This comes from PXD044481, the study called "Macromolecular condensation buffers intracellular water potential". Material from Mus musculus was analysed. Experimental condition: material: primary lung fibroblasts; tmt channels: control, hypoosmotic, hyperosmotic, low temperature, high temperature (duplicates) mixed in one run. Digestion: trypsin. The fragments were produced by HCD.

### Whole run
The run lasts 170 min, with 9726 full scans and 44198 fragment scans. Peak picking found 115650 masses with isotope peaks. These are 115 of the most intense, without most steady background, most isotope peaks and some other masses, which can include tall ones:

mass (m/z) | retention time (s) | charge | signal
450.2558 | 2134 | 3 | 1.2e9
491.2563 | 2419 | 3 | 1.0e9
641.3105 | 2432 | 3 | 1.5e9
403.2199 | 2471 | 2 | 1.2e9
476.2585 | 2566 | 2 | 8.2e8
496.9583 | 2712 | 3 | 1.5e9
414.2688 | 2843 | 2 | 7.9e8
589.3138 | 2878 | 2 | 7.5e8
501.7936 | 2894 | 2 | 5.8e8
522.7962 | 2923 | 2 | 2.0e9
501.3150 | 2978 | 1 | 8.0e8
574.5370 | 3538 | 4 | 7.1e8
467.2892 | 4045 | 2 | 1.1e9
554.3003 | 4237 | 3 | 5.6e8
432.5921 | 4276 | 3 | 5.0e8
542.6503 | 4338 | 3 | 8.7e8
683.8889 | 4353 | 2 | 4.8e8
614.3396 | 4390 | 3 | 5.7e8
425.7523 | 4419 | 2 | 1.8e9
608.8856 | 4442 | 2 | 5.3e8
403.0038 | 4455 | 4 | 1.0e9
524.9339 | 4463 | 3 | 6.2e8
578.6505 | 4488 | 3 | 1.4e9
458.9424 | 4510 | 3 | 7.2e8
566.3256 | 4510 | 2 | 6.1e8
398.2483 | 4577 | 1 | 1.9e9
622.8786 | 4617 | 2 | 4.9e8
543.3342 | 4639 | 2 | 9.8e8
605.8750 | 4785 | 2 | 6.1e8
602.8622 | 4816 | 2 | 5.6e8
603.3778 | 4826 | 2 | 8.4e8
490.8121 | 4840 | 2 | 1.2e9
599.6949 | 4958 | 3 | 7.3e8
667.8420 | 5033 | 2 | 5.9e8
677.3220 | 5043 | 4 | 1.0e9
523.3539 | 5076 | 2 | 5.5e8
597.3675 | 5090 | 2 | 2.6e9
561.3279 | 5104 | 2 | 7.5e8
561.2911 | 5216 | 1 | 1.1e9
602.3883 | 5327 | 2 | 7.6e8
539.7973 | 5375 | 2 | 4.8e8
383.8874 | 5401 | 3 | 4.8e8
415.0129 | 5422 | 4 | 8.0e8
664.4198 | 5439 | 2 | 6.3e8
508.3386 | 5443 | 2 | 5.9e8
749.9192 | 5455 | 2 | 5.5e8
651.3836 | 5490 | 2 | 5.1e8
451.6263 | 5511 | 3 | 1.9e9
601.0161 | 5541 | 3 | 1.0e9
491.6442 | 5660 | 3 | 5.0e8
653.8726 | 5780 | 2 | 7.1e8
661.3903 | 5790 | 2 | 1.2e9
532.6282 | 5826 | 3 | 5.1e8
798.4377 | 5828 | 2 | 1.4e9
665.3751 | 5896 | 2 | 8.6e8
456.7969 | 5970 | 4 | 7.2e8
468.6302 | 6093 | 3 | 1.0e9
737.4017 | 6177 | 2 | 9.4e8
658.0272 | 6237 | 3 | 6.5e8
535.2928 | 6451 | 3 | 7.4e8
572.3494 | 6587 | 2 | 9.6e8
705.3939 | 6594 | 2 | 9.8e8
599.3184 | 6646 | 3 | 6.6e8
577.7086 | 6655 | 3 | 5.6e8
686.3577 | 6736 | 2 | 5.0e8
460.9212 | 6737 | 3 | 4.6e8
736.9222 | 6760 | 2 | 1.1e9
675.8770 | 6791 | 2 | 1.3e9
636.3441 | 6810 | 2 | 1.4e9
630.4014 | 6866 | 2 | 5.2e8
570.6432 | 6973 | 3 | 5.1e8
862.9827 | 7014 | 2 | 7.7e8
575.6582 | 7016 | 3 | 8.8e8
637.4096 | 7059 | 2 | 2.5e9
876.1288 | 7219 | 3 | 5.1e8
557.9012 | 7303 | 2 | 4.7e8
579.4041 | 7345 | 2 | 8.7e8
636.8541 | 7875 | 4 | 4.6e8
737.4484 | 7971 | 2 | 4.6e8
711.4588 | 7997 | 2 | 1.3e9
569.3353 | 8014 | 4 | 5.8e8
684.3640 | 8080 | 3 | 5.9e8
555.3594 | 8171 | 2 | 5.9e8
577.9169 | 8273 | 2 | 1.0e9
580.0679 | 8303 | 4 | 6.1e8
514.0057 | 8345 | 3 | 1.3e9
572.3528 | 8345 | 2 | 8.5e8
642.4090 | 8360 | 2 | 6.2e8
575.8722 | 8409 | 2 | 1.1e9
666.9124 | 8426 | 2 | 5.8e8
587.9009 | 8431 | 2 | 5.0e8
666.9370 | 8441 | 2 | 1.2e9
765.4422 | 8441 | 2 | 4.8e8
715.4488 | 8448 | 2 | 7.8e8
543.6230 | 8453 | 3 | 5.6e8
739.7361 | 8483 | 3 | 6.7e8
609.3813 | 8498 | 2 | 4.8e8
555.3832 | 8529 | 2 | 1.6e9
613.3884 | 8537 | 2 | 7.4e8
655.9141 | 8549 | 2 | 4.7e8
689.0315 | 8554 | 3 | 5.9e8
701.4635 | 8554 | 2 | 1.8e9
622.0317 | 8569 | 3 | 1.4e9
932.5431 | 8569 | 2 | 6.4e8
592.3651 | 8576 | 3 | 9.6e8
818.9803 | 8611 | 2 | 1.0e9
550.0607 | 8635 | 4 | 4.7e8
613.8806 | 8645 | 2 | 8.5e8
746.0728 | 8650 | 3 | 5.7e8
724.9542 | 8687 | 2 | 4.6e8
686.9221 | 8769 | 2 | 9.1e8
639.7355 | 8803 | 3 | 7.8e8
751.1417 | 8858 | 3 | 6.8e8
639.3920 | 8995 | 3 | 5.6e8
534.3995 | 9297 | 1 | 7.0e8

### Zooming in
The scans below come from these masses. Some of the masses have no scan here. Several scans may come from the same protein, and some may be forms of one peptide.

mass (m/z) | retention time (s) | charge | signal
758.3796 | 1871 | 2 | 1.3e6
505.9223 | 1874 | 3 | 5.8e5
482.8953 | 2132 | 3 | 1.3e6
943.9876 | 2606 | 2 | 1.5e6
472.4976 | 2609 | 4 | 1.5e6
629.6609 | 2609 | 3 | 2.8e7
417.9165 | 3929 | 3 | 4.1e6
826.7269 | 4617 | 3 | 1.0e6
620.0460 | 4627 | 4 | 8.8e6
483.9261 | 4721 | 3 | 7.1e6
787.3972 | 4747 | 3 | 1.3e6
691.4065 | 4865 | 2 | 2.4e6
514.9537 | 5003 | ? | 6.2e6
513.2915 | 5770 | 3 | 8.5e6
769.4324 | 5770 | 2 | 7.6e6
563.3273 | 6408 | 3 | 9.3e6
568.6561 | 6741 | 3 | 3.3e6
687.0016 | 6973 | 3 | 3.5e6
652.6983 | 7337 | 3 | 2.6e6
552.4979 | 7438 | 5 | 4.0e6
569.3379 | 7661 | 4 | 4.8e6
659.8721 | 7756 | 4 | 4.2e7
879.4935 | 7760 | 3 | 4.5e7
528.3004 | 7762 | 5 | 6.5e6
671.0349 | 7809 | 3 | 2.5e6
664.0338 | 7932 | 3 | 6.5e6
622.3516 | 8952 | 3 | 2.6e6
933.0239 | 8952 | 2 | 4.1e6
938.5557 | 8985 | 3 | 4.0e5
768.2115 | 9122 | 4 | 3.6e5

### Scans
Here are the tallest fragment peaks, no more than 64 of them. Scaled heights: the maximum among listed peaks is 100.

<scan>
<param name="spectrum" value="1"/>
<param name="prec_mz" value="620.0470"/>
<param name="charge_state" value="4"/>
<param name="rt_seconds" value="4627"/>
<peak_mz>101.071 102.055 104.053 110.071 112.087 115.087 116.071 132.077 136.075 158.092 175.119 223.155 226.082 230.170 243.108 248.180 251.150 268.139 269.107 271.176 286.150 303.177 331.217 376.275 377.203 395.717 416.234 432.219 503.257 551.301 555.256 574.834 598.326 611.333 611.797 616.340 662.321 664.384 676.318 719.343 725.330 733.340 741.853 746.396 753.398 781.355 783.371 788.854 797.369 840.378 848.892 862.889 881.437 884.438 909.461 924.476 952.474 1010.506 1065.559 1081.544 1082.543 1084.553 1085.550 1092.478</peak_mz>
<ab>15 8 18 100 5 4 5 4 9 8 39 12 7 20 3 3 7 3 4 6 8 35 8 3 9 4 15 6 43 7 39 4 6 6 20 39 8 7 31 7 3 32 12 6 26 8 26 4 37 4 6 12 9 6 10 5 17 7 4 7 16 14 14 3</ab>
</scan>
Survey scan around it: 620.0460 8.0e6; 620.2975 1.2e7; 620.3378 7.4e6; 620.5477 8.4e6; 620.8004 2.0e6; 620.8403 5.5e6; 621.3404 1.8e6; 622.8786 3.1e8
Shortlist:
* (tmt)-ADSYDRGDLENQMHIAEQR (99%)
Peak labels:
m/z 101.071: imm Q
m/z 102.055: imm E
m/z 104.053: imm M
m/z 110.071: imm H
m/z 112.087: imm R-NH3
m/z 136.075: imm Y
m/z 158.092: y1-NH3
m/z 175.119: y1
m/z 223.155: int HI-CO
m/z 230.170: intact tag
m/z 243.108: int NQ
m/z 251.150: int HI
m/z 269.107: int MH
m/z 286.150: y2-NH3
m/z 303.177: y2
m/z 377.203: y6 2+
m/z 416.234: b2
m/z 432.219: y3
m/z 555.256: b8 2+
m/z 598.326: y5-H2O
m/z 611.797: b9 2+
m/z 616.340: y5
m/z 676.318: b10 2+
m/z 733.340: b11 2+
m/z 753.398: y6
m/z 781.355: b5
m/z 788.854: b12-NH3 2+
m/z 797.369: b12 2+
m/z 862.889: b13 2+
m/z 884.438: y7
m/z 1092.478: b8-NH3
Likely interfering peptide: (tmt)-TYGIC(cam)GAIR, charge 2, m/z 620.34; its peaks: b3 551.301, b4 664.384, y7 746.396, b6 881.437, y8 909.461, b7 952.474, b8 1065.559

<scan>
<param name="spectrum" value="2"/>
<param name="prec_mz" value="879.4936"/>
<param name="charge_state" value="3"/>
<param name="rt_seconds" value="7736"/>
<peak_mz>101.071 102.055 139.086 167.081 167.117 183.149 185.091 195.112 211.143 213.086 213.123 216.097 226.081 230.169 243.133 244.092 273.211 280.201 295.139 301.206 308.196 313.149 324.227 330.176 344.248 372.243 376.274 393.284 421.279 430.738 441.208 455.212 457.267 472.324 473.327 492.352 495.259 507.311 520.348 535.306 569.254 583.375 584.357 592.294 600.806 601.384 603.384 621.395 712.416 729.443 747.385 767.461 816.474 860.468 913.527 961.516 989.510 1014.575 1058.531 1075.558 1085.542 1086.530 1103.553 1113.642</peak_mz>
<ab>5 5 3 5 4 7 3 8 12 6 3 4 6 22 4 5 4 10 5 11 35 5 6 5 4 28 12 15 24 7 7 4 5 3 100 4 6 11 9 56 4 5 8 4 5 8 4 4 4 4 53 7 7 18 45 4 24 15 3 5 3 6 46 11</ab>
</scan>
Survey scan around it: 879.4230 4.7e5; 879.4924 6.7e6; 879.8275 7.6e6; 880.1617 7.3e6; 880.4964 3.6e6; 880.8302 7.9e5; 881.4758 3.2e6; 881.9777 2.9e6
Shortlist:
* (tmt)-AAYPDLENPPLIVTPSQQPK(tmt) (99%)
Peak labels:
m/z 101.071: imm Q
m/z 102.055: imm E
m/z 167.081: int PS-H2O
m/z 167.117: int PP-CO
m/z 183.149: int PL-CO
m/z 185.091: int PS
m/z 195.112: int PP
m/z 211.143: int PL
m/z 213.086: int PD
m/z 216.097: int SQ
m/z 226.081: int EN-H2O
m/z 230.169: intact tag
m/z 243.133: int LE
m/z 244.092: int EN
m/z 273.211: a1
m/z 295.139: int PSQ-H2O
m/z 301.206: b1
m/z 308.196: int PPL
m/z 313.149: int PSQ
m/z 324.227: int PLI
m/z 344.248: a2
m/z 372.243: b2
m/z 376.274: y1
m/z 421.279: int PPLI
m/z 441.208: int PSQQ
m/z 455.212: int PDLE
m/z 457.267: y6 2+
m/z 473.327: y2
m/z 507.311: a3
m/z 520.348: int PPLIV
m/z 535.306: b3
m/z 569.254: int PDLEN
m/z 583.375: y3-H2O
m/z 584.357: y3-NH3
m/z 601.384: y3
m/z 621.395: int PPLIVT
m/z 712.416: y4-NH3
m/z 729.443: y4
m/z 747.385: b5
m/z 767.461: y12 2+
m/z 816.474: y5
m/z 860.468: b6
m/z 913.527: y6
m/z 961.516: a7
m/z 989.510: b7
m/z 1014.575: y7
m/z 1075.558: a8
m/z 1085.542: b8-H2O
m/z 1086.530: b8-NH3
m/z 1103.553: b8
m/z 1113.642: y8

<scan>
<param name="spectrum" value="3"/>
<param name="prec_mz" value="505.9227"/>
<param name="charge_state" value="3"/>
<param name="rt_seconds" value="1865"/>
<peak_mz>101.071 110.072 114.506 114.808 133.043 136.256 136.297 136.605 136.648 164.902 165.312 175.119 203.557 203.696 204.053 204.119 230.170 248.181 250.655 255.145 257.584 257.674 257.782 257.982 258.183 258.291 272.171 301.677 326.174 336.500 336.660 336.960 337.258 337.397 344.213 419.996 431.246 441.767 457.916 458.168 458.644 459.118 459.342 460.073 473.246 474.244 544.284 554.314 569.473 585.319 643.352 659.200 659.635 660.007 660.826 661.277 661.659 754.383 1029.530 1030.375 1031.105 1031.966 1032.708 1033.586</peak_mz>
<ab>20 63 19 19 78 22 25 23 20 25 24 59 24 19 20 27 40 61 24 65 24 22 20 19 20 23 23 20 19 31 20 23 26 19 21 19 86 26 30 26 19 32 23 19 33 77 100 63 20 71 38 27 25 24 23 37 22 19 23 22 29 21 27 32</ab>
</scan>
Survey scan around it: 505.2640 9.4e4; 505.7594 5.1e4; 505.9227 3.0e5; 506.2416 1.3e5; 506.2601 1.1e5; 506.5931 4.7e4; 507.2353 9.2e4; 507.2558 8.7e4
Shortlist:
* (tmt)-NSPGC(cam)QVASNPR (99%)
Peak labels:
m/z 101.071: imm Q
m/z 133.043: imm C(cam)
m/z 175.119: y1
m/z 230.170: intact tag
m/z 255.145: y2-NH3
m/z 272.171: y2
m/z 344.213: b1
m/z 431.246: b2
m/z 473.246: y4
m/z 544.284: y5
m/z 585.319: b4
m/z 643.352: y6
m/z 754.383: y7-NH3

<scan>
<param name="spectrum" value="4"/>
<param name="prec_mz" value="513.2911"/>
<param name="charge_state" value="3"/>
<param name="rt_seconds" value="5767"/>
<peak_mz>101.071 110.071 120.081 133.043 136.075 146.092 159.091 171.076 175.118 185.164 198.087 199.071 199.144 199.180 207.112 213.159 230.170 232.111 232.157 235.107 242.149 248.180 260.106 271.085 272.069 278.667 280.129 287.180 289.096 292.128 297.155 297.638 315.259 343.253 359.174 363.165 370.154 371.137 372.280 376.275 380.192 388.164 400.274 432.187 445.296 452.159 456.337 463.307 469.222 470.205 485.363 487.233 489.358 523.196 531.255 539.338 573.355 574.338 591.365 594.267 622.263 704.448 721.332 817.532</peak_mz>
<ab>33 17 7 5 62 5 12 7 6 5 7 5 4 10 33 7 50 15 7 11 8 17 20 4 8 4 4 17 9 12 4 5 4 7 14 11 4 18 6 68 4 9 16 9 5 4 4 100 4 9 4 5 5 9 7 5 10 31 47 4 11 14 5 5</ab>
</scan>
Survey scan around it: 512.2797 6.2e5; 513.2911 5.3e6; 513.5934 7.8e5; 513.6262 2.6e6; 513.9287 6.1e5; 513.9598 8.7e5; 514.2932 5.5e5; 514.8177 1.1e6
Shortlist:
* AYQC(cam)VVLLQSK(tmt) (99%)
Peak labels:
m/z 101.071: imm Q
m/z 133.043: imm C(cam)
m/z 136.075: imm Y
m/z 185.164: int VL-CO
m/z 199.144: int VV
m/z 207.112: a2
m/z 213.159: int VL
m/z 230.170: intact tag
m/z 232.111: int C(cam)V-CO
m/z 232.157: y2 2+
m/z 235.107: b2
m/z 242.149: int LQ
m/z 260.106: int C(cam)V
m/z 287.180: y3-H2O 2+
m/z 289.096: int QC(cam)
m/z 292.128: int YQ
m/z 359.174: int C(cam)VV
m/z 363.165: b3
m/z 376.275: y1
m/z 388.164: int QC(cam)V
m/z 445.296: y2-H2O
m/z 452.159: int YQC(cam)
m/z 463.307: y2
m/z 487.233: int QC(cam)VV
m/z 523.196: b4
m/z 573.355: y3-H2O
m/z 574.338: y3-NH3
m/z 591.365: y3
m/z 594.267: a5
m/z 622.263: b5
m/z 704.448: y4
m/z 721.332: b6
m/z 817.532: y5

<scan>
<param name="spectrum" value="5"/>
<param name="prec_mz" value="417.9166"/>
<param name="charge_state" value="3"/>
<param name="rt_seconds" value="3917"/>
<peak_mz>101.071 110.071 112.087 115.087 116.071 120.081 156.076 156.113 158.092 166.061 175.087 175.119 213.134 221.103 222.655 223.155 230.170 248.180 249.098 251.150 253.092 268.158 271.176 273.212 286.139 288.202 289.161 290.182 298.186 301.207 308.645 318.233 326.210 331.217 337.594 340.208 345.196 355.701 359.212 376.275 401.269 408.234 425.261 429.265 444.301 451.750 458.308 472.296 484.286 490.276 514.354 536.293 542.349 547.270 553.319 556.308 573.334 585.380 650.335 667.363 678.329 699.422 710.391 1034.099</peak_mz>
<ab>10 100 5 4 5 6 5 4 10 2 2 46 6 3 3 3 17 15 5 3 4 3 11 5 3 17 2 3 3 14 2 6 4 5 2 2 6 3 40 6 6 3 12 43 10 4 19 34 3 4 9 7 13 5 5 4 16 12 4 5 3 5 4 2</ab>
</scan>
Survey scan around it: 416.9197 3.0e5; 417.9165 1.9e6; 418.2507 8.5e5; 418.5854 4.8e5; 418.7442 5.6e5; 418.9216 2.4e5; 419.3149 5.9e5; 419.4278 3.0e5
Shortlist:
* (tmt)-EILNQHLR (99%)
Peak labels:
m/z 101.071: imm Q
m/z 110.071: imm H
m/z 112.087: imm R-NH3
m/z 158.092: y1-NH3
m/z 175.119: y1
m/z 213.134: y3 2+
m/z 223.155: int HL-CO
m/z 230.170: intact tag
m/z 251.150: int HL
m/z 271.176: y2-NH3
m/z 288.202: y2
m/z 331.217: a1
m/z 359.212: b1
m/z 408.234: y3-NH3
m/z 425.261: y3
m/z 444.301: a2
m/z 472.296: b2
m/z 536.293: y4-NH3
m/z 553.319: y4
m/z 585.380: b3
m/z 650.335: y5-NH3
m/z 667.363: y5
m/z 699.422: b4

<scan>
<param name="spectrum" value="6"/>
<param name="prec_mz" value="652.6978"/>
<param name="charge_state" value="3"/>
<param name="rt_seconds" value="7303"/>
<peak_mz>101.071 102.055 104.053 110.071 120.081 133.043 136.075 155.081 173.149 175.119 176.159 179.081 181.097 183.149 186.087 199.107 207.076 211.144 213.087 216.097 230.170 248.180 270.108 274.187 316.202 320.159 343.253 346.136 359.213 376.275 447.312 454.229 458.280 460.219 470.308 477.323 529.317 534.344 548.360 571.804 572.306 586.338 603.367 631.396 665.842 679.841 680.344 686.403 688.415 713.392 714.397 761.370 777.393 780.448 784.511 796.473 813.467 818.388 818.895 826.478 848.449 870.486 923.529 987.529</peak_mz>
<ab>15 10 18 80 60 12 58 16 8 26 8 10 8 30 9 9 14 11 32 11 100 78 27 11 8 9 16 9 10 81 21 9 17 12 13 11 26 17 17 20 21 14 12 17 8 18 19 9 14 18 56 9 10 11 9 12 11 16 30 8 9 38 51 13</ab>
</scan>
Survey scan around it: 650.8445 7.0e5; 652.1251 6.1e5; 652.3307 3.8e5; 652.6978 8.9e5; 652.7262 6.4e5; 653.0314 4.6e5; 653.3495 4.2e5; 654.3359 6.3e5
Shortlist:
* (tmt)-EVAGQVGVPLQDLM(ox)VR (99%)
Peak labels:
m/z 101.071: imm Q
m/z 102.055: imm E
m/z 104.053: imm M
m/z 175.119: y1
m/z 230.170: intact tag
m/z 274.187: y2
m/z 359.213: b1
m/z 458.280: b2
m/z 470.308: y4-CH4SO
m/z 529.317: b3
m/z 586.338: b4
m/z 686.403: a5
m/z 713.392: y6-CH4SO
m/z 714.397: b5
m/z 777.393: y6
m/z 813.467: b6
m/z 826.478: y7-CH4SO
m/z 870.486: b7
m/z 923.529: y8-CH4SO
m/z 987.529: y8

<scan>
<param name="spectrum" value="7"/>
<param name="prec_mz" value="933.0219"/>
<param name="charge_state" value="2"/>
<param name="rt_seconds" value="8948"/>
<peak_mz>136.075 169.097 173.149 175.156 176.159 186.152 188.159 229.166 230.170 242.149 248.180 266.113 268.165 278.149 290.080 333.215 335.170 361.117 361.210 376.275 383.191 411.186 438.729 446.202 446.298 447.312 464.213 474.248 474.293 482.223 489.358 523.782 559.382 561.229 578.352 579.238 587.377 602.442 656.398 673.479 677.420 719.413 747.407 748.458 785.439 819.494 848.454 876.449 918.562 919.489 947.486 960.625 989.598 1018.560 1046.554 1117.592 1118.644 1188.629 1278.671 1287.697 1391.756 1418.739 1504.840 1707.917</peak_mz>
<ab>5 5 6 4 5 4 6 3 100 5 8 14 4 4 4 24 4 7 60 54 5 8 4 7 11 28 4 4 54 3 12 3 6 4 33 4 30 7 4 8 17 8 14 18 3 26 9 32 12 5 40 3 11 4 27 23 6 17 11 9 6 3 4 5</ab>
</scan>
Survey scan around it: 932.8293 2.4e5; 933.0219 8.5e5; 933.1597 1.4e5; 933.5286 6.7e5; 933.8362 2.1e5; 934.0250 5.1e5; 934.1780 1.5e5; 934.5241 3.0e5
Shortlist:
* (tmt)-MLLC(cam)EAVAAVMAK(tmt) (99%)
Peak labels:
m/z 230.170: intact tag
m/z 242.149: int AVA
m/z 290.080: int C(cam)E
m/z 333.215: a1
m/z 361.117: int C(cam)EA
m/z 361.210: b1
m/z 376.275: y1
m/z 446.298: a2
m/z 447.312: y2
m/z 474.293: b2
m/z 559.382: a3
m/z 578.352: y3
m/z 587.377: b3
m/z 677.420: y4
m/z 719.413: a4
m/z 747.407: b4
m/z 748.458: y5
m/z 819.494: y6
m/z 848.454: a5
m/z 876.449: b5
m/z 918.562: y7
m/z 919.489: a6
m/z 947.486: b6
m/z 989.598: y8
m/z 1018.560: a7
m/z 1046.554: b7
m/z 1117.592: b8
m/z 1118.644: y9
m/z 1188.629: b9
m/z 1278.671: y10
m/z 1287.697: b10
m/z 1391.756: y11
m/z 1418.739: b11
m/z 1504.840: y12

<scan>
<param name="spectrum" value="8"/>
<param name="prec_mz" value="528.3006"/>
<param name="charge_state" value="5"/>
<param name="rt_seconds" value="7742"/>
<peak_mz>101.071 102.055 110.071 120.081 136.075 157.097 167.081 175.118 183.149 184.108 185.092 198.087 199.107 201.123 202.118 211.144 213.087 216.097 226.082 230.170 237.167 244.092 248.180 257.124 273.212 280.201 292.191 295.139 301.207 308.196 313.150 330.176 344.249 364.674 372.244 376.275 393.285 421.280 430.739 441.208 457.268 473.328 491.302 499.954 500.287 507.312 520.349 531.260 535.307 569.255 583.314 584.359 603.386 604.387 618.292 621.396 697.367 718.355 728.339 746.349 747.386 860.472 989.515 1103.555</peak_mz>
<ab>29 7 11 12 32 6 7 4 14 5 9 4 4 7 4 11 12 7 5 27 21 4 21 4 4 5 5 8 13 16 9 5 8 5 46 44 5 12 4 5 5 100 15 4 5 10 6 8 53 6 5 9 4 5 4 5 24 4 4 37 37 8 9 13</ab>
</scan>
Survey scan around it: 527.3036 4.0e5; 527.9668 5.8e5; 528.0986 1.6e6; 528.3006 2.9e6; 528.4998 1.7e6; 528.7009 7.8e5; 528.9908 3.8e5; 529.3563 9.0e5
Shortlist:
* (tmt)-AAYPDLENPPLIVTPSQQPK(tmt) with an M+1 precursor (99%)
Peak labels:
m/z 101.071: imm Q
m/z 102.055: imm E
m/z 136.075: imm Y
m/z 157.097: int PS-CO
m/z 167.081: int PS-H2O
m/z 183.149: int PL-CO
m/z 185.092: int PS
m/z 198.087: int SQ-H2O
m/z 199.107: int TP
m/z 201.123: int VT
m/z 211.144: int PL
m/z 213.087: int PD
m/z 216.097: int SQ
m/z 226.082: int EN-H2O
m/z 230.170: intact tag
m/z 237.167: y2 2+
m/z 244.092: int EN
m/z 257.124: int QQ
m/z 273.212: a1
m/z 295.139: int PSQ-H2O
m/z 301.207: b1
m/z 308.196: int PPL
m/z 313.150: int PSQ
m/z 344.249: a2
m/z 372.244: b2
m/z 376.275: y1
m/z 421.280: int PPLI
m/z 441.208: int PSQQ
m/z 457.268: y6 2+
m/z 473.328: y2
m/z 507.312: a3
m/z 520.349: int PPLIV
m/z 535.307: b3
m/z 569.255: int PDLEN
m/z 584.359: y3-NH3
m/z 621.396: int PPLIVT
m/z 747.386: b5
m/z 860.472: b6
m/z 989.515: b7
m/z 1103.555: b8

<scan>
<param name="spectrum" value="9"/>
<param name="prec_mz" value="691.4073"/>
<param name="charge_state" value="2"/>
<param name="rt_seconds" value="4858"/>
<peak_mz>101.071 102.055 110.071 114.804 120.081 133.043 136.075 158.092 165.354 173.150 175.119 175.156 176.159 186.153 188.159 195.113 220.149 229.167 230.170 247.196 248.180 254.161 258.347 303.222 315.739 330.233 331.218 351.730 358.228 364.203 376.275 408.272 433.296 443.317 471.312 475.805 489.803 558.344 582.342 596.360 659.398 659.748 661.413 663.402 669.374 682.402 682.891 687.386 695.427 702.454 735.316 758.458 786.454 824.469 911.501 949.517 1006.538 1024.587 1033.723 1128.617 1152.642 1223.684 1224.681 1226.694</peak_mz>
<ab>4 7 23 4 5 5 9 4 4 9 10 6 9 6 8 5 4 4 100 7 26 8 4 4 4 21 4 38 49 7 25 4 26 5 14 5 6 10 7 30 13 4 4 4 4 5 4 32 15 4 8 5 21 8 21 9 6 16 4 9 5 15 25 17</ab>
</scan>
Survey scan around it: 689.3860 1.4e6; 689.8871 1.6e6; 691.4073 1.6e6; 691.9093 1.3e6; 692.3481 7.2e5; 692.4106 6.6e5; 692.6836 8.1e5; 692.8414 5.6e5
Shortlist:
* (tmt)-QLSEVYGK(tmt) (99%)
Peak labels:
m/z 101.071: imm Q
m/z 102.055: imm E
m/z 136.075: imm Y
m/z 230.170: intact tag
m/z 330.233: a1
m/z 358.228: b1
m/z 376.275: y1
m/z 433.296: y2
m/z 443.317: a2
m/z 471.312: b2
m/z 558.344: b3
m/z 596.360: y3
m/z 669.374: b4-H2O
m/z 682.402: prec-H2O 2+
m/z 682.891: prec-NH3 2+
m/z 687.386: b4
m/z 695.427: y4
m/z 758.458: a5
m/z 786.454: b5
m/z 824.469: y5
m/z 911.501: y6
m/z 949.517: b6
m/z 1006.538: b7
m/z 1024.587: y7

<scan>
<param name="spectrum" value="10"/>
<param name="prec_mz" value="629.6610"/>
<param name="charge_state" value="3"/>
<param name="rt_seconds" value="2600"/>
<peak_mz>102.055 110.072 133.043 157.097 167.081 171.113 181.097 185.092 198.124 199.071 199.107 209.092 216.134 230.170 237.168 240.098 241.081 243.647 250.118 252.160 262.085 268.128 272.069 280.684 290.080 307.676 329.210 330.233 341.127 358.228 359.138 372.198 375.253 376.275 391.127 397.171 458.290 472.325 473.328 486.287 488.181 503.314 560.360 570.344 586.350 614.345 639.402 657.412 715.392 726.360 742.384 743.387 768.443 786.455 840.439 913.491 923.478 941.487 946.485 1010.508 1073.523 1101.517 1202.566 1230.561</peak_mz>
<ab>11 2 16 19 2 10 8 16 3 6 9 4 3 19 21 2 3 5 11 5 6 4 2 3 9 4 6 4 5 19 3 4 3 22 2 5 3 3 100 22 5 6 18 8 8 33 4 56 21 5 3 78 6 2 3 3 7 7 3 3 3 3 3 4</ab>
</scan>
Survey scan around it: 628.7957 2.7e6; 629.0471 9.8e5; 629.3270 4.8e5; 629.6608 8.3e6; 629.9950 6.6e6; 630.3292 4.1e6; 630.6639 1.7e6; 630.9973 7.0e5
Shortlist:
* (tmt)-QQQEPTC(cam)EPSPK(tmt) (99%)
Peak labels:
m/z 102.055: imm E
m/z 133.043: imm C(cam)
m/z 157.097: int PS-CO
m/z 167.081: int PS-H2O
m/z 171.113: int PT-CO
m/z 181.097: int PT-H2O
m/z 185.092: int PS
m/z 199.107: int PT
m/z 230.170: intact tag
m/z 237.168: y2 2+
m/z 262.085: int TC(cam)
m/z 272.069: int C(cam)E-H2O
m/z 280.684: y3 2+
m/z 290.080: int C(cam)E
m/z 329.210: y4 2+
m/z 330.233: a1
m/z 341.127: int PTC(cam)-H2O
m/z 358.228: b1
m/z 359.138: int PTC(cam)
m/z 376.275: y1
m/z 391.127: int TC(cam)E
m/z 458.290: a2
m/z 473.328: y2
m/z 486.287: b2
m/z 488.181: int EPTC(cam)
m/z 560.360: y3
m/z 586.350: a3
m/z 614.345: b3
m/z 639.402: y4-H2O
m/z 657.412: y4
m/z 715.392: a4
m/z 726.360: b4-NH3
m/z 743.387: b4
m/z 768.443: y5-H2O
m/z 786.455: y5
m/z 840.439: b5
m/z 913.491: a6
m/z 923.478: b6-H2O
m/z 941.487: b6
m/z 946.485: y6
m/z 1073.523: a7
m/z 1101.517: b7
m/z 1202.566: a8
m/z 1230.561: b8

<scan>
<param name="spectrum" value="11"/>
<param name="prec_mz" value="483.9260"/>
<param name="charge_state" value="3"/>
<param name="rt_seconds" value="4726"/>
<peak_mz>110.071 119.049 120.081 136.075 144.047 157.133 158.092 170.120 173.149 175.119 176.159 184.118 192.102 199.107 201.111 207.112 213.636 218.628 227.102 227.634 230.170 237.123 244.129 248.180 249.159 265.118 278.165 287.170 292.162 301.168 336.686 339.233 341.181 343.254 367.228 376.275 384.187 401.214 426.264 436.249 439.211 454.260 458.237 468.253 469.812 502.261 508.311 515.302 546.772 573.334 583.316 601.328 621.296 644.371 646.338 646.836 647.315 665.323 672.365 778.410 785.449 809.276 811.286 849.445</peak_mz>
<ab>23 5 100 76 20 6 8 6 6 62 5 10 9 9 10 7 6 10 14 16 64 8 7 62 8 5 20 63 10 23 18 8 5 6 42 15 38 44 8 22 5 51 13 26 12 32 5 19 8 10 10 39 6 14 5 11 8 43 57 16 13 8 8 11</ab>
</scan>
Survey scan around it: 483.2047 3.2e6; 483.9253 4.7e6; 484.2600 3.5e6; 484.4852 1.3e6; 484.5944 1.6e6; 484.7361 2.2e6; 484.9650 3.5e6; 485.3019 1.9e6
Shortlist:
* (tmt)-HSFALYTPER (99%)
Peak labels:
m/z 110.071: imm H
m/z 120.081: imm F
m/z 136.075: imm Y
m/z 158.092: y1-NH3
m/z 175.119: y1
m/z 184.118: b1 2+
m/z 199.107: int TP
m/z 201.111: y3 2+
m/z 218.628: b2-H2O 2+
m/z 227.102: int PE
m/z 227.634: b2 2+
m/z 230.170: intact tag
m/z 237.123: int YT-CO
m/z 265.118: int YT
m/z 292.162: b3-H2O 2+
m/z 301.168: b3 2+
m/z 336.686: b4 2+
m/z 339.233: a1
m/z 367.228: b1
m/z 384.187: y3-NH3
m/z 401.214: y3
m/z 426.264: a2
m/z 436.249: b2-H2O
m/z 454.260: b2
m/z 502.261: y4
m/z 573.334: a3
m/z 583.316: b3-H2O
m/z 601.328: b3
m/z 644.371: a4
m/z 647.315: y5-H2O
m/z 665.323: y5
m/z 672.365: b4
m/z 778.410: y6
m/z 785.449: b5
m/z 849.445: y7

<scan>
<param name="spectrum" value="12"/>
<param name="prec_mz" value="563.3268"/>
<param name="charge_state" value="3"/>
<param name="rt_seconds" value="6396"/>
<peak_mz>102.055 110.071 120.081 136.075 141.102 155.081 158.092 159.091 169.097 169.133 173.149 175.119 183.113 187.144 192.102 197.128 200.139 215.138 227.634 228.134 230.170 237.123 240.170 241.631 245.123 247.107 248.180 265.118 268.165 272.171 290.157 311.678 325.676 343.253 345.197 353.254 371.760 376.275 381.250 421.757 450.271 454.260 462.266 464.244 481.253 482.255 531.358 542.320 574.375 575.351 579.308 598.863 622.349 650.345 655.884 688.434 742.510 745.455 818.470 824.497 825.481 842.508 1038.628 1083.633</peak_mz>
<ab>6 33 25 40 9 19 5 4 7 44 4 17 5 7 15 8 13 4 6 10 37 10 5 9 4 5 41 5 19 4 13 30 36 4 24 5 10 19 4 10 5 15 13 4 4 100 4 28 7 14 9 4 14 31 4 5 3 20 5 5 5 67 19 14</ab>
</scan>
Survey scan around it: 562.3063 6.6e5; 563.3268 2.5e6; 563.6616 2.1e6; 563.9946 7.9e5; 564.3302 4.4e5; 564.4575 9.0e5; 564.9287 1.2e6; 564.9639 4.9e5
Shortlist:
* (tmt)-DHPAPVPGLLSLSR (99%)
Peak labels:
m/z 110.071: imm H
m/z 141.102: int PA-CO
m/z 155.081: int PG
m/z 158.092: y1-NH3
m/z 169.097: int PA
m/z 169.133: int PV-CO
m/z 175.119: y1
m/z 197.128: int PV
m/z 230.170: intact tag
m/z 241.631: b2 2+
m/z 245.123: y2-NH3
m/z 268.165: int APV
m/z 290.157: b3 2+
m/z 325.676: b4 2+
m/z 345.197: b1
m/z 381.250: int PGLL
m/z 421.757: y8 2+
m/z 454.260: a2
m/z 462.266: y4
m/z 464.244: b2-H2O
m/z 482.255: b2
m/z 575.351: y5
m/z 579.308: b3
m/z 622.349: a4
m/z 650.345: b4
m/z 688.434: y6
m/z 745.455: y7
m/z 824.497: y8-H2O
m/z 825.481: y8-NH3
m/z 842.508: y8
m/z 1038.628: y10

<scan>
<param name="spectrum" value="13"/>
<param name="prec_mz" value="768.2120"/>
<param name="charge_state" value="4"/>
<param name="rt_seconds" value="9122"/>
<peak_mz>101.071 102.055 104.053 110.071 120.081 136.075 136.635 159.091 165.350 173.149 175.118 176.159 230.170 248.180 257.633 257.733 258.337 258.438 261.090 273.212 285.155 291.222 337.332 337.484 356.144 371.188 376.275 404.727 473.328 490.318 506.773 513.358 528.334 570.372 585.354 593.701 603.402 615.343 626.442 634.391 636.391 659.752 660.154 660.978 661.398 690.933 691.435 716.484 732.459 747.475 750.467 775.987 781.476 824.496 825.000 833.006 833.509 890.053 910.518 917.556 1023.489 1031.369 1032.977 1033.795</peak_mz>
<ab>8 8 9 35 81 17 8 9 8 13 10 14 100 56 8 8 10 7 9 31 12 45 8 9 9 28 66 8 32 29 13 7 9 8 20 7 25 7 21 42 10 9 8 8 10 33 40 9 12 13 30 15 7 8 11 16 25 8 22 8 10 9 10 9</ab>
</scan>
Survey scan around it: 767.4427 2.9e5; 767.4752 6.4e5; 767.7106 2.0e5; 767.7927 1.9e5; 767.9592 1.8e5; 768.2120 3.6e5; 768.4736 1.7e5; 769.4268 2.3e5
Shortlist:
* (tmt)-K(tmt)NLAGPVEIIGNIMEISNLLNK(tmt) with an M+2 precursor (90%)
Peak labels:
m/z 102.055: imm E
m/z 104.053: imm M
m/z 230.170: intact tag
m/z 285.155: int IGN
m/z 376.275: y1
m/z 490.318: y2
m/z 603.402: y3
m/z 634.391: b8 2+
m/z 690.933: b9 2+
m/z 691.435: b9 2+ isotope
m/z 716.484: y4
m/z 747.475: b10 2+
m/z 775.987: b11 2+
m/z 824.496: b12-NH3 2+
m/z 825.000: b12-NH3 2+ isotope
m/z 833.006: b12 2+
m/z 833.509: b12 2+ isotope
m/z 917.556: y6

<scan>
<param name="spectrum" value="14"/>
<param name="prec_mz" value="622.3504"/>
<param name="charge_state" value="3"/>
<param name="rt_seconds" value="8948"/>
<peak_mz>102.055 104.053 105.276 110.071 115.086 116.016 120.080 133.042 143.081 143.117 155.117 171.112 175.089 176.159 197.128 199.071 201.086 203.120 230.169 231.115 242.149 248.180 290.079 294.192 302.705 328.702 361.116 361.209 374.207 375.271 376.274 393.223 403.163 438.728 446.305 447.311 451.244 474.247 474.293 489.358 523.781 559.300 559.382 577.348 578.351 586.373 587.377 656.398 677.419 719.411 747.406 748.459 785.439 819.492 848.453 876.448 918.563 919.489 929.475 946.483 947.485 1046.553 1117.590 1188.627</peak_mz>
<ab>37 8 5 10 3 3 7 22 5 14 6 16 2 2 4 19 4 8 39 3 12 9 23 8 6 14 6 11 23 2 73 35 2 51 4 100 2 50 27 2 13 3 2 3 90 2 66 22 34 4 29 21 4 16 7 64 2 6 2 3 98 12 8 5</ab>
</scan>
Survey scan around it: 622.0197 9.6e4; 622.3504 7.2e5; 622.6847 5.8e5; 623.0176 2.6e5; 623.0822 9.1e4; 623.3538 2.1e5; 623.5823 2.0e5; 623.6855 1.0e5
Same neutral mass as scan 7, at another charge and at about the same time. The peaks in common include that scan's b9, y1, y2, y3, y4, y5, y6 and y7.
Shortlist:
* (tmt)-MLLC(cam)EAVAAVMAK(tmt) (99%)
Peak labels:
m/z 102.055: imm E
m/z 104.053: imm M
m/z 115.086: int AA-CO
m/z 133.042: imm C(cam)
m/z 143.081: int AA
m/z 143.117: int AV-CO
m/z 171.112: int AV
m/z 201.086: int EA
m/z 203.120: int VM-CO
m/z 230.169: intact tag
m/z 231.115: int VM
m/z 242.149: int AVA
m/z 290.079: int C(cam)E
m/z 361.116: int C(cam)EA
m/z 361.209: b1
m/z 376.274: y1
m/z 403.163: int LC(cam)E
m/z 447.311: y2
m/z 474.293: b2
m/z 559.382: a3
m/z 578.351: y3
m/z 587.377: b3
m/z 677.419: y4
m/z 719.411: a4
m/z 747.406: b4
m/z 748.459: y5
m/z 819.492: y6
m/z 848.453: a5
m/z 876.448: b5
m/z 918.563: y7
m/z 919.489: a6
m/z 929.475: b6-H2O
m/z 947.485: b6
m/z 1046.553: b7
m/z 1117.590: b8
m/z 1188.627: b9

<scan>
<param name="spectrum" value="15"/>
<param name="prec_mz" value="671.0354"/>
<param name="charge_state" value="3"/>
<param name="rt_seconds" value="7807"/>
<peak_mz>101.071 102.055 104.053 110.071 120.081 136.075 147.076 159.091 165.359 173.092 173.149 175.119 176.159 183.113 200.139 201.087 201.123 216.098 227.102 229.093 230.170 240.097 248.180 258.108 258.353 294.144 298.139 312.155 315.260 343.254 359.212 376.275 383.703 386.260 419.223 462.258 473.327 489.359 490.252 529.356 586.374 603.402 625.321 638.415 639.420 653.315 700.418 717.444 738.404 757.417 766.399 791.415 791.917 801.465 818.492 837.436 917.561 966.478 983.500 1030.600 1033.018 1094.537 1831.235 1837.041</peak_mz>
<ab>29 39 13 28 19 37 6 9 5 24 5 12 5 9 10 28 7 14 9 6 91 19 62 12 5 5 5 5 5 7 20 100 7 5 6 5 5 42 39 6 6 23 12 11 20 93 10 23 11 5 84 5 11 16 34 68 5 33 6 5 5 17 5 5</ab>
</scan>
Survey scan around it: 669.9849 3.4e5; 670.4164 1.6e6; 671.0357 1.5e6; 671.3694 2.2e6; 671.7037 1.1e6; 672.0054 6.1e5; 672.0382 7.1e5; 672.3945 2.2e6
Shortlist:
* (tmt)-EMYLAEQVTNNLK(tmt) (99%)
Peak labels:
m/z 101.071: imm Q
m/z 102.055: imm E
m/z 104.053: imm M
m/z 136.075: imm Y
m/z 173.092: int AE-CO
m/z 183.113: int VT-H2O
m/z 201.087: int AE
m/z 201.123: int VT
m/z 216.098: int TN
m/z 229.093: int NN
m/z 230.170: intact tag
m/z 240.097: int EQ-H2O
m/z 258.108: int EQ
m/z 359.212: b1
m/z 376.275: y1
m/z 462.258: a2
m/z 489.359: y2
m/z 490.252: b2
m/z 586.374: y3-NH3
m/z 603.402: y3
m/z 625.321: a3
m/z 653.315: b3
m/z 700.418: y4-NH3
m/z 717.444: y4
m/z 738.404: a4
m/z 766.399: b4
m/z 801.465: y5-NH3
m/z 818.492: y5
m/z 837.436: b5
m/z 917.561: y6
m/z 966.478: b6
m/z 1094.537: b7

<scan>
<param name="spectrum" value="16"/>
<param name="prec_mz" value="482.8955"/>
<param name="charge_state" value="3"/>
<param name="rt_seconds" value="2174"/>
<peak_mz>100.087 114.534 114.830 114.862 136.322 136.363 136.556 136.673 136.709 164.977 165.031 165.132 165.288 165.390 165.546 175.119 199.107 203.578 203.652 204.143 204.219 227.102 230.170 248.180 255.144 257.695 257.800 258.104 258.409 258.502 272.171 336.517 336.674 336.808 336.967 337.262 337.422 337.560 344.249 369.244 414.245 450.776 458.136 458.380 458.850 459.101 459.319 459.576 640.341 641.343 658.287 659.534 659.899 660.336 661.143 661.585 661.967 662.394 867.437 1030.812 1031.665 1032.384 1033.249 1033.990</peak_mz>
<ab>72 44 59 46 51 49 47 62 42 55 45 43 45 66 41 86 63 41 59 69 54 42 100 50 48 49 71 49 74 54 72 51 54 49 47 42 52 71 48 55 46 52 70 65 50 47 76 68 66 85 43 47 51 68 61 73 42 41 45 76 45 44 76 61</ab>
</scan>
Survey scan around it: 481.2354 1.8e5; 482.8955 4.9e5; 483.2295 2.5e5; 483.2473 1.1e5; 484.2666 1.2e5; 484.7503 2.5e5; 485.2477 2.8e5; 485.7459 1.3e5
Shortlist: no confident match

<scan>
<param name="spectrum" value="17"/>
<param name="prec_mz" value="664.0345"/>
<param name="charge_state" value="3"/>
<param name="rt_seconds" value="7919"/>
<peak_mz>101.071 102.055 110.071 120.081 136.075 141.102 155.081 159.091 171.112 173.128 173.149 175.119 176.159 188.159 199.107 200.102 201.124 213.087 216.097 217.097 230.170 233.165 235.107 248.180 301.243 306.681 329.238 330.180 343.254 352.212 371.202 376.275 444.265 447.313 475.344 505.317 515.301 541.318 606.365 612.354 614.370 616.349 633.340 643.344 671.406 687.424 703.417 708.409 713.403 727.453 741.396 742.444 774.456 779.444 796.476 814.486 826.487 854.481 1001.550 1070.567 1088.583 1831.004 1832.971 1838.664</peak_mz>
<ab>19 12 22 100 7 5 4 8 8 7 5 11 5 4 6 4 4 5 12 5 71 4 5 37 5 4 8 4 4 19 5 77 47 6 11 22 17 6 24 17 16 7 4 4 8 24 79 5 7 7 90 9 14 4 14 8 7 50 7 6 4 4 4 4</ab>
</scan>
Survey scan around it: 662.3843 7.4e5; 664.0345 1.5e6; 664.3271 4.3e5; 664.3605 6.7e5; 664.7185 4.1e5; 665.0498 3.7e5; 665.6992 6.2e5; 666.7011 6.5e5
Shortlist:
* (tmt)-VDPAELFSQAPTEK(tmt) (99%)
Peak labels:
m/z 101.071: imm Q
m/z 102.055: imm E
m/z 120.081: imm F
m/z 171.112: int PT-CO
m/z 199.107: int PT
m/z 200.102: int QA
m/z 213.087: int DP
m/z 216.097: int SQ
m/z 217.097: int FS-H2O
m/z 230.170: intact tag
m/z 235.107: int FS
m/z 301.243: a1
m/z 329.238: b1
m/z 352.212: y4 2+
m/z 376.275: y1
m/z 444.265: b2
m/z 505.317: y2
m/z 541.318: b3
m/z 606.365: y3
m/z 612.354: b4
m/z 616.349: y9-H2O 2+
m/z 703.417: y4
m/z 713.403: a5
m/z 741.396: b5
m/z 774.456: y5
m/z 826.487: a6
m/z 854.481: b6
m/z 1001.550: b7
m/z 1070.567: b8-H2O
m/z 1088.583: b8

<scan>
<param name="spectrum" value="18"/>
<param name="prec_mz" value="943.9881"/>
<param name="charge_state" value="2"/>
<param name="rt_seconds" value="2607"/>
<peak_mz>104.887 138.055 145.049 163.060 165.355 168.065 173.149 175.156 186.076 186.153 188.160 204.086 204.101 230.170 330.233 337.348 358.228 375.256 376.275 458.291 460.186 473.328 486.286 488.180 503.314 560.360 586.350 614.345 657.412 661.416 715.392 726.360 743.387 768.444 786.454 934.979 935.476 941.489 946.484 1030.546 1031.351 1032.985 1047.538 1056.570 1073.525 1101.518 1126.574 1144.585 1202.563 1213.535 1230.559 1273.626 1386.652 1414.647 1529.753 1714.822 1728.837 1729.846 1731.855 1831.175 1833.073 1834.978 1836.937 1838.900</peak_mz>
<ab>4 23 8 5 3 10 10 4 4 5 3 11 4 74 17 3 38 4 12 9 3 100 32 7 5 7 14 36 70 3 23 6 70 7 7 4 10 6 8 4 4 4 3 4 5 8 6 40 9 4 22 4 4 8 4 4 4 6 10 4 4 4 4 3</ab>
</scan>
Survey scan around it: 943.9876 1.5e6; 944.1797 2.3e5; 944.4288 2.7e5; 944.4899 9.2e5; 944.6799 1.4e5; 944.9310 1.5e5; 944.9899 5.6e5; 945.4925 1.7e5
Same neutral mass as scan 10, in a different charge state and at about the same time. Recurring here: that scan's b7, b8, y1, y2, y3, y4, y5 and y6.
Shortlist:
* (tmt)-QQQEPTC(cam)EPSPK(tmt) (99%)
Peak labels:
m/z 230.170: intact tag
m/z 330.233: a1
m/z 358.228: b1
m/z 376.275: y1
m/z 458.291: a2
m/z 473.328: y2
m/z 486.286: b2
m/z 488.180: int EPTC(cam)
m/z 560.360: y3
m/z 586.350: a3
m/z 614.345: b3
m/z 657.412: y4
m/z 715.392: a4
m/z 726.360: b4-NH3
m/z 743.387: b4
m/z 768.444: y5-H2O
m/z 786.454: y5
m/z 934.979: prec-H2O 2+
m/z 935.476: prec-NH3 2+
m/z 941.489: b6
m/z 946.484: y6
m/z 1047.538: y7
m/z 1073.525: a7
m/z 1101.518: b7
m/z 1126.574: y8-H2O
m/z 1144.585: y8
m/z 1202.563: a8
m/z 1213.535: b8-NH3
m/z 1230.559: b8
m/z 1273.626: y9
m/z 1386.652: a10
m/z 1414.647: b10
m/z 1529.753: y11

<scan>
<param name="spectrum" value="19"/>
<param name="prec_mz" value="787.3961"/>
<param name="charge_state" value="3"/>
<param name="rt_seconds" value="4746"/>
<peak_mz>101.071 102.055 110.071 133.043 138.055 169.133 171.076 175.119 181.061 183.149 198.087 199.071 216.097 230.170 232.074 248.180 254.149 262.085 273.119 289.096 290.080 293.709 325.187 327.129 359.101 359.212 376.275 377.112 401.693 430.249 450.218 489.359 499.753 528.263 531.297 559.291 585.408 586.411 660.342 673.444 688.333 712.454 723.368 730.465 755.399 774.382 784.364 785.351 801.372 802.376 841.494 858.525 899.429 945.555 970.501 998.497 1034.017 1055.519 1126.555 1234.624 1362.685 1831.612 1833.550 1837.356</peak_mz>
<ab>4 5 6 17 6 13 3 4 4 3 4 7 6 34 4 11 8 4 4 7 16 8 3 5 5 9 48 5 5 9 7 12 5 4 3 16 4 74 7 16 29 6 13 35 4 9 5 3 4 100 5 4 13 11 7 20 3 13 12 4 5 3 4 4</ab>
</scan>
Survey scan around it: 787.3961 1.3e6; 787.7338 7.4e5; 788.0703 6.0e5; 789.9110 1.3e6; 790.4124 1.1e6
Shortlist:
* (tmt)-EAEENPVGAC(cam)ESQGSPLK(tmt) (99%)
Peak labels:
m/z 101.071: imm Q
m/z 102.055: imm E
m/z 133.043: imm C(cam)
m/z 198.087: int SQ-H2O
m/z 216.097: int SQ
m/z 230.170: intact tag
m/z 232.074: int AC(cam)
m/z 254.149: int PVG
m/z 262.085: int C(cam)E-CO
m/z 273.119: int SQG
m/z 289.096: int GAC(cam)
m/z 290.080: int C(cam)E
m/z 293.709: y3 2+
m/z 325.187: int PVGA
m/z 359.101: int C(cam)ES-H2O
m/z 359.212: b1
m/z 376.275: y1
m/z 377.112: int C(cam)ES
m/z 430.249: b2
m/z 489.359: y2
m/z 531.297: a3
m/z 559.291: b3
m/z 586.411: y3
m/z 660.342: a4
m/z 673.444: y4
m/z 688.333: b4
m/z 712.454: y5-H2O
m/z 730.465: y5
m/z 774.382: a5
m/z 784.364: b5-H2O
m/z 785.351: b5-NH3
m/z 802.376: b5
m/z 841.494: y6-NH3
m/z 858.525: y6
m/z 899.429: b6
m/z 945.555: y7
m/z 970.501: a7
m/z 998.497: b7
m/z 1055.519: b8
m/z 1126.555: b9
m/z 1234.624: y9
m/z 1362.685: y11

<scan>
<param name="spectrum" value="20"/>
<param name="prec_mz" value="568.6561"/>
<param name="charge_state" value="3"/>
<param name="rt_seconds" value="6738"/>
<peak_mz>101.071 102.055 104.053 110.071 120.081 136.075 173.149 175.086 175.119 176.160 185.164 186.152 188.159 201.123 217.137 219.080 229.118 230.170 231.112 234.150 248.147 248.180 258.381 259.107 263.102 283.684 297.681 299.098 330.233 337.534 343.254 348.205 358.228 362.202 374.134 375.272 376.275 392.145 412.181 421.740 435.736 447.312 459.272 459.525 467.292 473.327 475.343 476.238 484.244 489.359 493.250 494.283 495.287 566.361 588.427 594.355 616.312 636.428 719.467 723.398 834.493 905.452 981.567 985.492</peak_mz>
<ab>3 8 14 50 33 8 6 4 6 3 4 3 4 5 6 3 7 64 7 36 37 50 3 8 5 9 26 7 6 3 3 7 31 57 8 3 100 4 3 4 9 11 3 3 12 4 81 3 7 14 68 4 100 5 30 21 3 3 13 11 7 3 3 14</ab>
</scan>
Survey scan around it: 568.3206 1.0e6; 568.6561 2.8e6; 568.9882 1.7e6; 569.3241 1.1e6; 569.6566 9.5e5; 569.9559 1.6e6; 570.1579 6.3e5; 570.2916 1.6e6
Shortlist:
* (tmt)-QHVEFDMLVK(tmt) (99%)
Peak labels:
m/z 101.071: imm Q
m/z 102.055: imm E
m/z 104.053: imm M
m/z 110.071: imm H
m/z 120.081: imm F
m/z 201.123: int VE-CO
m/z 229.118: int VE
m/z 230.170: intact tag
m/z 248.147: b2 2+
m/z 263.102: int FD
m/z 297.681: b3 2+
m/z 330.233: a1
m/z 358.228: b1
m/z 362.202: b4 2+
m/z 374.134: int EFD-H2O
m/z 376.275: y1
m/z 392.145: int EFD
m/z 435.736: b5 2+
m/z 467.292: a2
m/z 475.343: y2
m/z 484.244: b6-H2O 2+
m/z 493.250: b6 2+
m/z 495.287: b2
m/z 566.361: a3
m/z 588.427: y3
m/z 594.355: b3
m/z 719.467: y4
m/z 723.398: b4
m/z 834.493: y5
m/z 981.567: y6
m/z 985.492: b6

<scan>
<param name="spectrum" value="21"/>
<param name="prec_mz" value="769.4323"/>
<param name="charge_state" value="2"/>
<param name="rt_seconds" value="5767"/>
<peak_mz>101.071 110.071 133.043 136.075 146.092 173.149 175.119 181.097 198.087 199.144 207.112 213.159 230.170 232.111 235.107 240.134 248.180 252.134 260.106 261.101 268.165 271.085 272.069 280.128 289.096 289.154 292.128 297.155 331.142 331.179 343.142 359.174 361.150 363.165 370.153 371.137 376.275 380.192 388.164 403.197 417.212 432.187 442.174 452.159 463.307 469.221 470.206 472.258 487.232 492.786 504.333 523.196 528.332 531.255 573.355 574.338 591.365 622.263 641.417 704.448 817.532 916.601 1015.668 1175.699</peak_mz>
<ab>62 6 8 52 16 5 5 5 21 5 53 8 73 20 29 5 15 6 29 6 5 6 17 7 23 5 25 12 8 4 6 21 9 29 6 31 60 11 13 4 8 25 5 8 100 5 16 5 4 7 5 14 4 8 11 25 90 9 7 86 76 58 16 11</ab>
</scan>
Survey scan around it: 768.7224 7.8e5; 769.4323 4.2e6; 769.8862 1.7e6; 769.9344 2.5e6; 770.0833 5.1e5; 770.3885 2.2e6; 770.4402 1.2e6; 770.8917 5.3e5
The same neutral mass as scan 4, at another charge and at about the same time. Recurring here: that scan's b3, b4, b5, y1, y2, y3, y4 and y5.
Shortlist:
* AYQC(cam)VVLLQSK(tmt) (99%)
Peak labels:
m/z 101.071: imm Q
m/z 133.043: imm C(cam)
m/z 136.075: imm Y
m/z 199.144: int VV
m/z 207.112: a2
m/z 213.159: int VL
m/z 230.170: intact tag
m/z 232.111: int C(cam)V-CO
m/z 235.107: b2
m/z 260.106: int C(cam)V
m/z 261.101: int QC(cam)-CO
m/z 289.096: int QC(cam)
m/z 292.128: int YQ
m/z 359.174: int C(cam)VV
m/z 363.165: b3
m/z 376.275: y1
m/z 388.164: int QC(cam)V
m/z 452.159: int YQC(cam)
m/z 463.307: y2
m/z 472.258: int C(cam)VVL
m/z 487.232: int QC(cam)VV
m/z 523.196: b4
m/z 573.355: y3-H2O
m/z 574.338: y3-NH3
m/z 591.365: y3
m/z 622.263: b5
m/z 704.448: y4
m/z 817.532: y5
m/z 916.601: y6
m/z 1015.668: y7
m/z 1175.699: y8

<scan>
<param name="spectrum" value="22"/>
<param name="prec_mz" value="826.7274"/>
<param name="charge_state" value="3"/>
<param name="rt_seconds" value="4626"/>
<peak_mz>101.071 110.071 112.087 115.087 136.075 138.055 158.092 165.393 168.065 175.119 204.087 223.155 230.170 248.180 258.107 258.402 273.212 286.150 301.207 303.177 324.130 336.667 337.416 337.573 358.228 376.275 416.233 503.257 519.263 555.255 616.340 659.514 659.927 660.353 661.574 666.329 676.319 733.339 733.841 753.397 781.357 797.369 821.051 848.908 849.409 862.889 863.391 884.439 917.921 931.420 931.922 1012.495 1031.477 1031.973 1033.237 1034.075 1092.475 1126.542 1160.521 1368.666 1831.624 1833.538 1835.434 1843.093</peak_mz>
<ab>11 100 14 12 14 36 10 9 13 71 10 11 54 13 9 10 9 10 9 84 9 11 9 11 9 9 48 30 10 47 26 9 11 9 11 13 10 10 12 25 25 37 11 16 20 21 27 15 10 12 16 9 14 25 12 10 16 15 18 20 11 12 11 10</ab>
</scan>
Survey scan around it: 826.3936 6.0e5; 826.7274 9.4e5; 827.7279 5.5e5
Shortlist:
* (tmt)-ADSYDRGDLENQMHIAEQR with an M+1 precursor (99%)
Peak labels:
m/z 101.071: imm Q
m/z 110.071: imm H
m/z 112.087: imm R-NH3
m/z 136.075: imm Y
m/z 158.092: y1-NH3
m/z 175.119: y1
m/z 230.170: intact tag
m/z 258.107: int EQ
m/z 273.212: a1
m/z 286.150: y2-NH3
m/z 301.207: b1
m/z 303.177: y2
m/z 416.233: b2
m/z 555.255: b8 2+
m/z 616.340: y5
m/z 666.329: b4
m/z 676.319: b10 2+
m/z 733.339: b11 2+
m/z 733.841: y12-NH3 2+
m/z 753.397: y6
m/z 781.357: b5
m/z 797.369: b12 2+
m/z 848.908: y14 2+
m/z 849.409: y14 2+ isotope
m/z 862.889: b13 2+
m/z 863.391: b13 2+ isotope
m/z 884.439: y7
m/z 931.420: b14 2+
m/z 931.922: b14 2+ isotope
m/z 1012.495: y8
m/z 1031.477: y17 2+
m/z 1031.973: y17 2+ isotope
m/z 1092.475: b8-NH3
m/z 1126.542: y9
m/z 1368.666: y11

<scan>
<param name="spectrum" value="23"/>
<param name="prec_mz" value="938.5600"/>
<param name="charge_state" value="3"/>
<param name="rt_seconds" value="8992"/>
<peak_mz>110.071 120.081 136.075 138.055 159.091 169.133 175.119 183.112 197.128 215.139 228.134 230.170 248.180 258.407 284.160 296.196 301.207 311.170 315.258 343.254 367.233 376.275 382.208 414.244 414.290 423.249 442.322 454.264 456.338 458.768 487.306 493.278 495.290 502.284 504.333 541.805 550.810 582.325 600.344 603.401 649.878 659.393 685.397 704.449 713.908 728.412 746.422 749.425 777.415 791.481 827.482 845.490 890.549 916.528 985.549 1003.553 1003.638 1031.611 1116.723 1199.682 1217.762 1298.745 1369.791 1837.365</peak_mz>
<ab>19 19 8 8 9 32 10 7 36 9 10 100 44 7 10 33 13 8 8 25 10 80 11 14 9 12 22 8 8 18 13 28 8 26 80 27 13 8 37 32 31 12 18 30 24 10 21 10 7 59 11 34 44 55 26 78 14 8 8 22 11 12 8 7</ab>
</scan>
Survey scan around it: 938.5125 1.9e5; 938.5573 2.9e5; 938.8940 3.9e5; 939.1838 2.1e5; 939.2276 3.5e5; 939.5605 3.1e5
Shortlist:
* (tmt)-ALSGTSVASPVVAGAVTLLVSTVQK(tmt) (99%)
Peak labels:
m/z 169.133: int PV-CO
m/z 197.128: int PV
m/z 215.139: int TL
m/z 228.134: int VQ
m/z 230.170: intact tag
m/z 284.160: int SPV
m/z 296.196: int PVV
m/z 301.207: b1
m/z 367.233: int PVVA
m/z 376.275: y1
m/z 414.290: b2
m/z 487.306: y2-NH3
m/z 495.290: int PVVAGA
m/z 504.333: y2
m/z 603.401: y3
m/z 659.393: b5
m/z 704.449: y4
m/z 728.412: b6-H2O
m/z 746.422: b6
m/z 791.481: y5
m/z 827.482: b7-H2O
m/z 845.490: b7
m/z 890.549: y6
m/z 916.528: b8
m/z 985.549: b9-H2O
m/z 1003.553: b9
m/z 1003.638: y7
m/z 1116.723: y8
m/z 1199.682: b11
m/z 1217.762: y9
m/z 1298.745: b12
m/z 1369.791: b13

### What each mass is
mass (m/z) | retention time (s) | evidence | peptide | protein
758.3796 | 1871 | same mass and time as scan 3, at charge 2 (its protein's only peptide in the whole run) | (tmt)-NSPGC(cam)QVASNPR | Xrn2 (rests on one peptide)
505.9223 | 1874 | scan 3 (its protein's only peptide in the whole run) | (tmt)-NSPGC(cam)QVASNPR | Xrn2 (rests on one peptide)
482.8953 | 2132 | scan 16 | unknown | -
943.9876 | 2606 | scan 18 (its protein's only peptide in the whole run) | (tmt)-QQQEPTC(cam)EPSPK(tmt) | Hmga2 (rests on one peptide)
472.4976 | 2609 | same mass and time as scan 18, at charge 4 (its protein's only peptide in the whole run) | (tmt)-QQQEPTC(cam)EPSPK(tmt) | Hmga2 (rests on one peptide)
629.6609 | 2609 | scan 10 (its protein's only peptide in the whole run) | (tmt)-QQQEPTC(cam)EPSPK(tmt) | Hmga2 (rests on one peptide)
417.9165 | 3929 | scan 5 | (tmt)-EILNQHLR | Ncoa2
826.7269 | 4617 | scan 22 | (tmt)-ADSYDRGDLENQMHIAEQR with an M+1 precursor | Arih2
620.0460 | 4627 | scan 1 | (tmt)-ADSYDRGDLENQMHIAEQR | Arih2
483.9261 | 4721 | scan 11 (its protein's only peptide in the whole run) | (tmt)-HSFALYTPER | Tecpr1 (rests on one peptide)
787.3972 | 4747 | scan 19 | (tmt)-EAEENPVGAC(cam)ESQGSPLK(tmt) | Sh3pxd2a
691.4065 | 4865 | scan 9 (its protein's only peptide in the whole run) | (tmt)-QLSEVYGK(tmt) | Oscp1 (rests on one peptide)
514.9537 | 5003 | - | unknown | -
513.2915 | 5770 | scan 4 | AYQC(cam)VVLLQSK(tmt) | Rars1
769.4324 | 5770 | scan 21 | AYQC(cam)VVLLQSK(tmt) | Rars1
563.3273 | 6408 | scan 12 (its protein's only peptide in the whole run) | (tmt)-DHPAPVPGLLSLSR | Skic2 (rests on one peptide)
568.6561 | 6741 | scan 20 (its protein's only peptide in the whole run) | (tmt)-QHVEFDMLVK(tmt) | IntS13 (rests on one peptide)
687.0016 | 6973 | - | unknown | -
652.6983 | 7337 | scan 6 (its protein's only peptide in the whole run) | (tmt)-EVAGQVGVPLQDLM(ox)VR | Dnpep (rests on one peptide)
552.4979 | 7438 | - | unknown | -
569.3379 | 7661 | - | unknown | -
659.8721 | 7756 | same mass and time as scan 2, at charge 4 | (tmt)-AAYPDLENPPLIVTPSQQPK(tmt) | Rars1
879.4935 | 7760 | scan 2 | (tmt)-AAYPDLENPPLIVTPSQQPK(tmt) | Rars1
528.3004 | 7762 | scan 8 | (tmt)-AAYPDLENPPLIVTPSQQPK(tmt) with an M+1 precursor | Rars1
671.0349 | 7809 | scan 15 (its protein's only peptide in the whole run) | (tmt)-EMYLAEQVTNNLK(tmt) | Brd7 (rests on one peptide)
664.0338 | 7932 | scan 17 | (tmt)-VDPAELFSQAPTEK(tmt) | Top3b
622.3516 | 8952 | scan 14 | (tmt)-MLLC(cam)EAVAAVMAK(tmt) | Rars1
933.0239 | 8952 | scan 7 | (tmt)-MLLC(cam)EAVAAVMAK(tmt) | Rars1
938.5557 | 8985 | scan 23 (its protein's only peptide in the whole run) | (tmt)-ALSGTSVASPVVAGAVTLLVSTVQK(tmt) | Mbtps1 (rests on one peptide)
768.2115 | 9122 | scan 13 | (tmt)-K(tmt)NLAGPVEIIGNIMEISNLLNK(tmt) with an M+2 precursor | Sh3pxd2a

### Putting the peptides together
- Scans 2, 4, 7, 8, 14 and 21: 3 peptides of Arginine--tRNA ligase, cytoplasmic (Rars1, Q9D0I9). These scans cover residues 90-109, 290-300 and 635-647 of its 660 residues.
- Scans 13 and 19: 2 peptides of SH3 and PX domain-containing protein 2A (Sh3pxd2a, O89032). These scans cover residues 332-353 and 532-549 of its 1124 residues.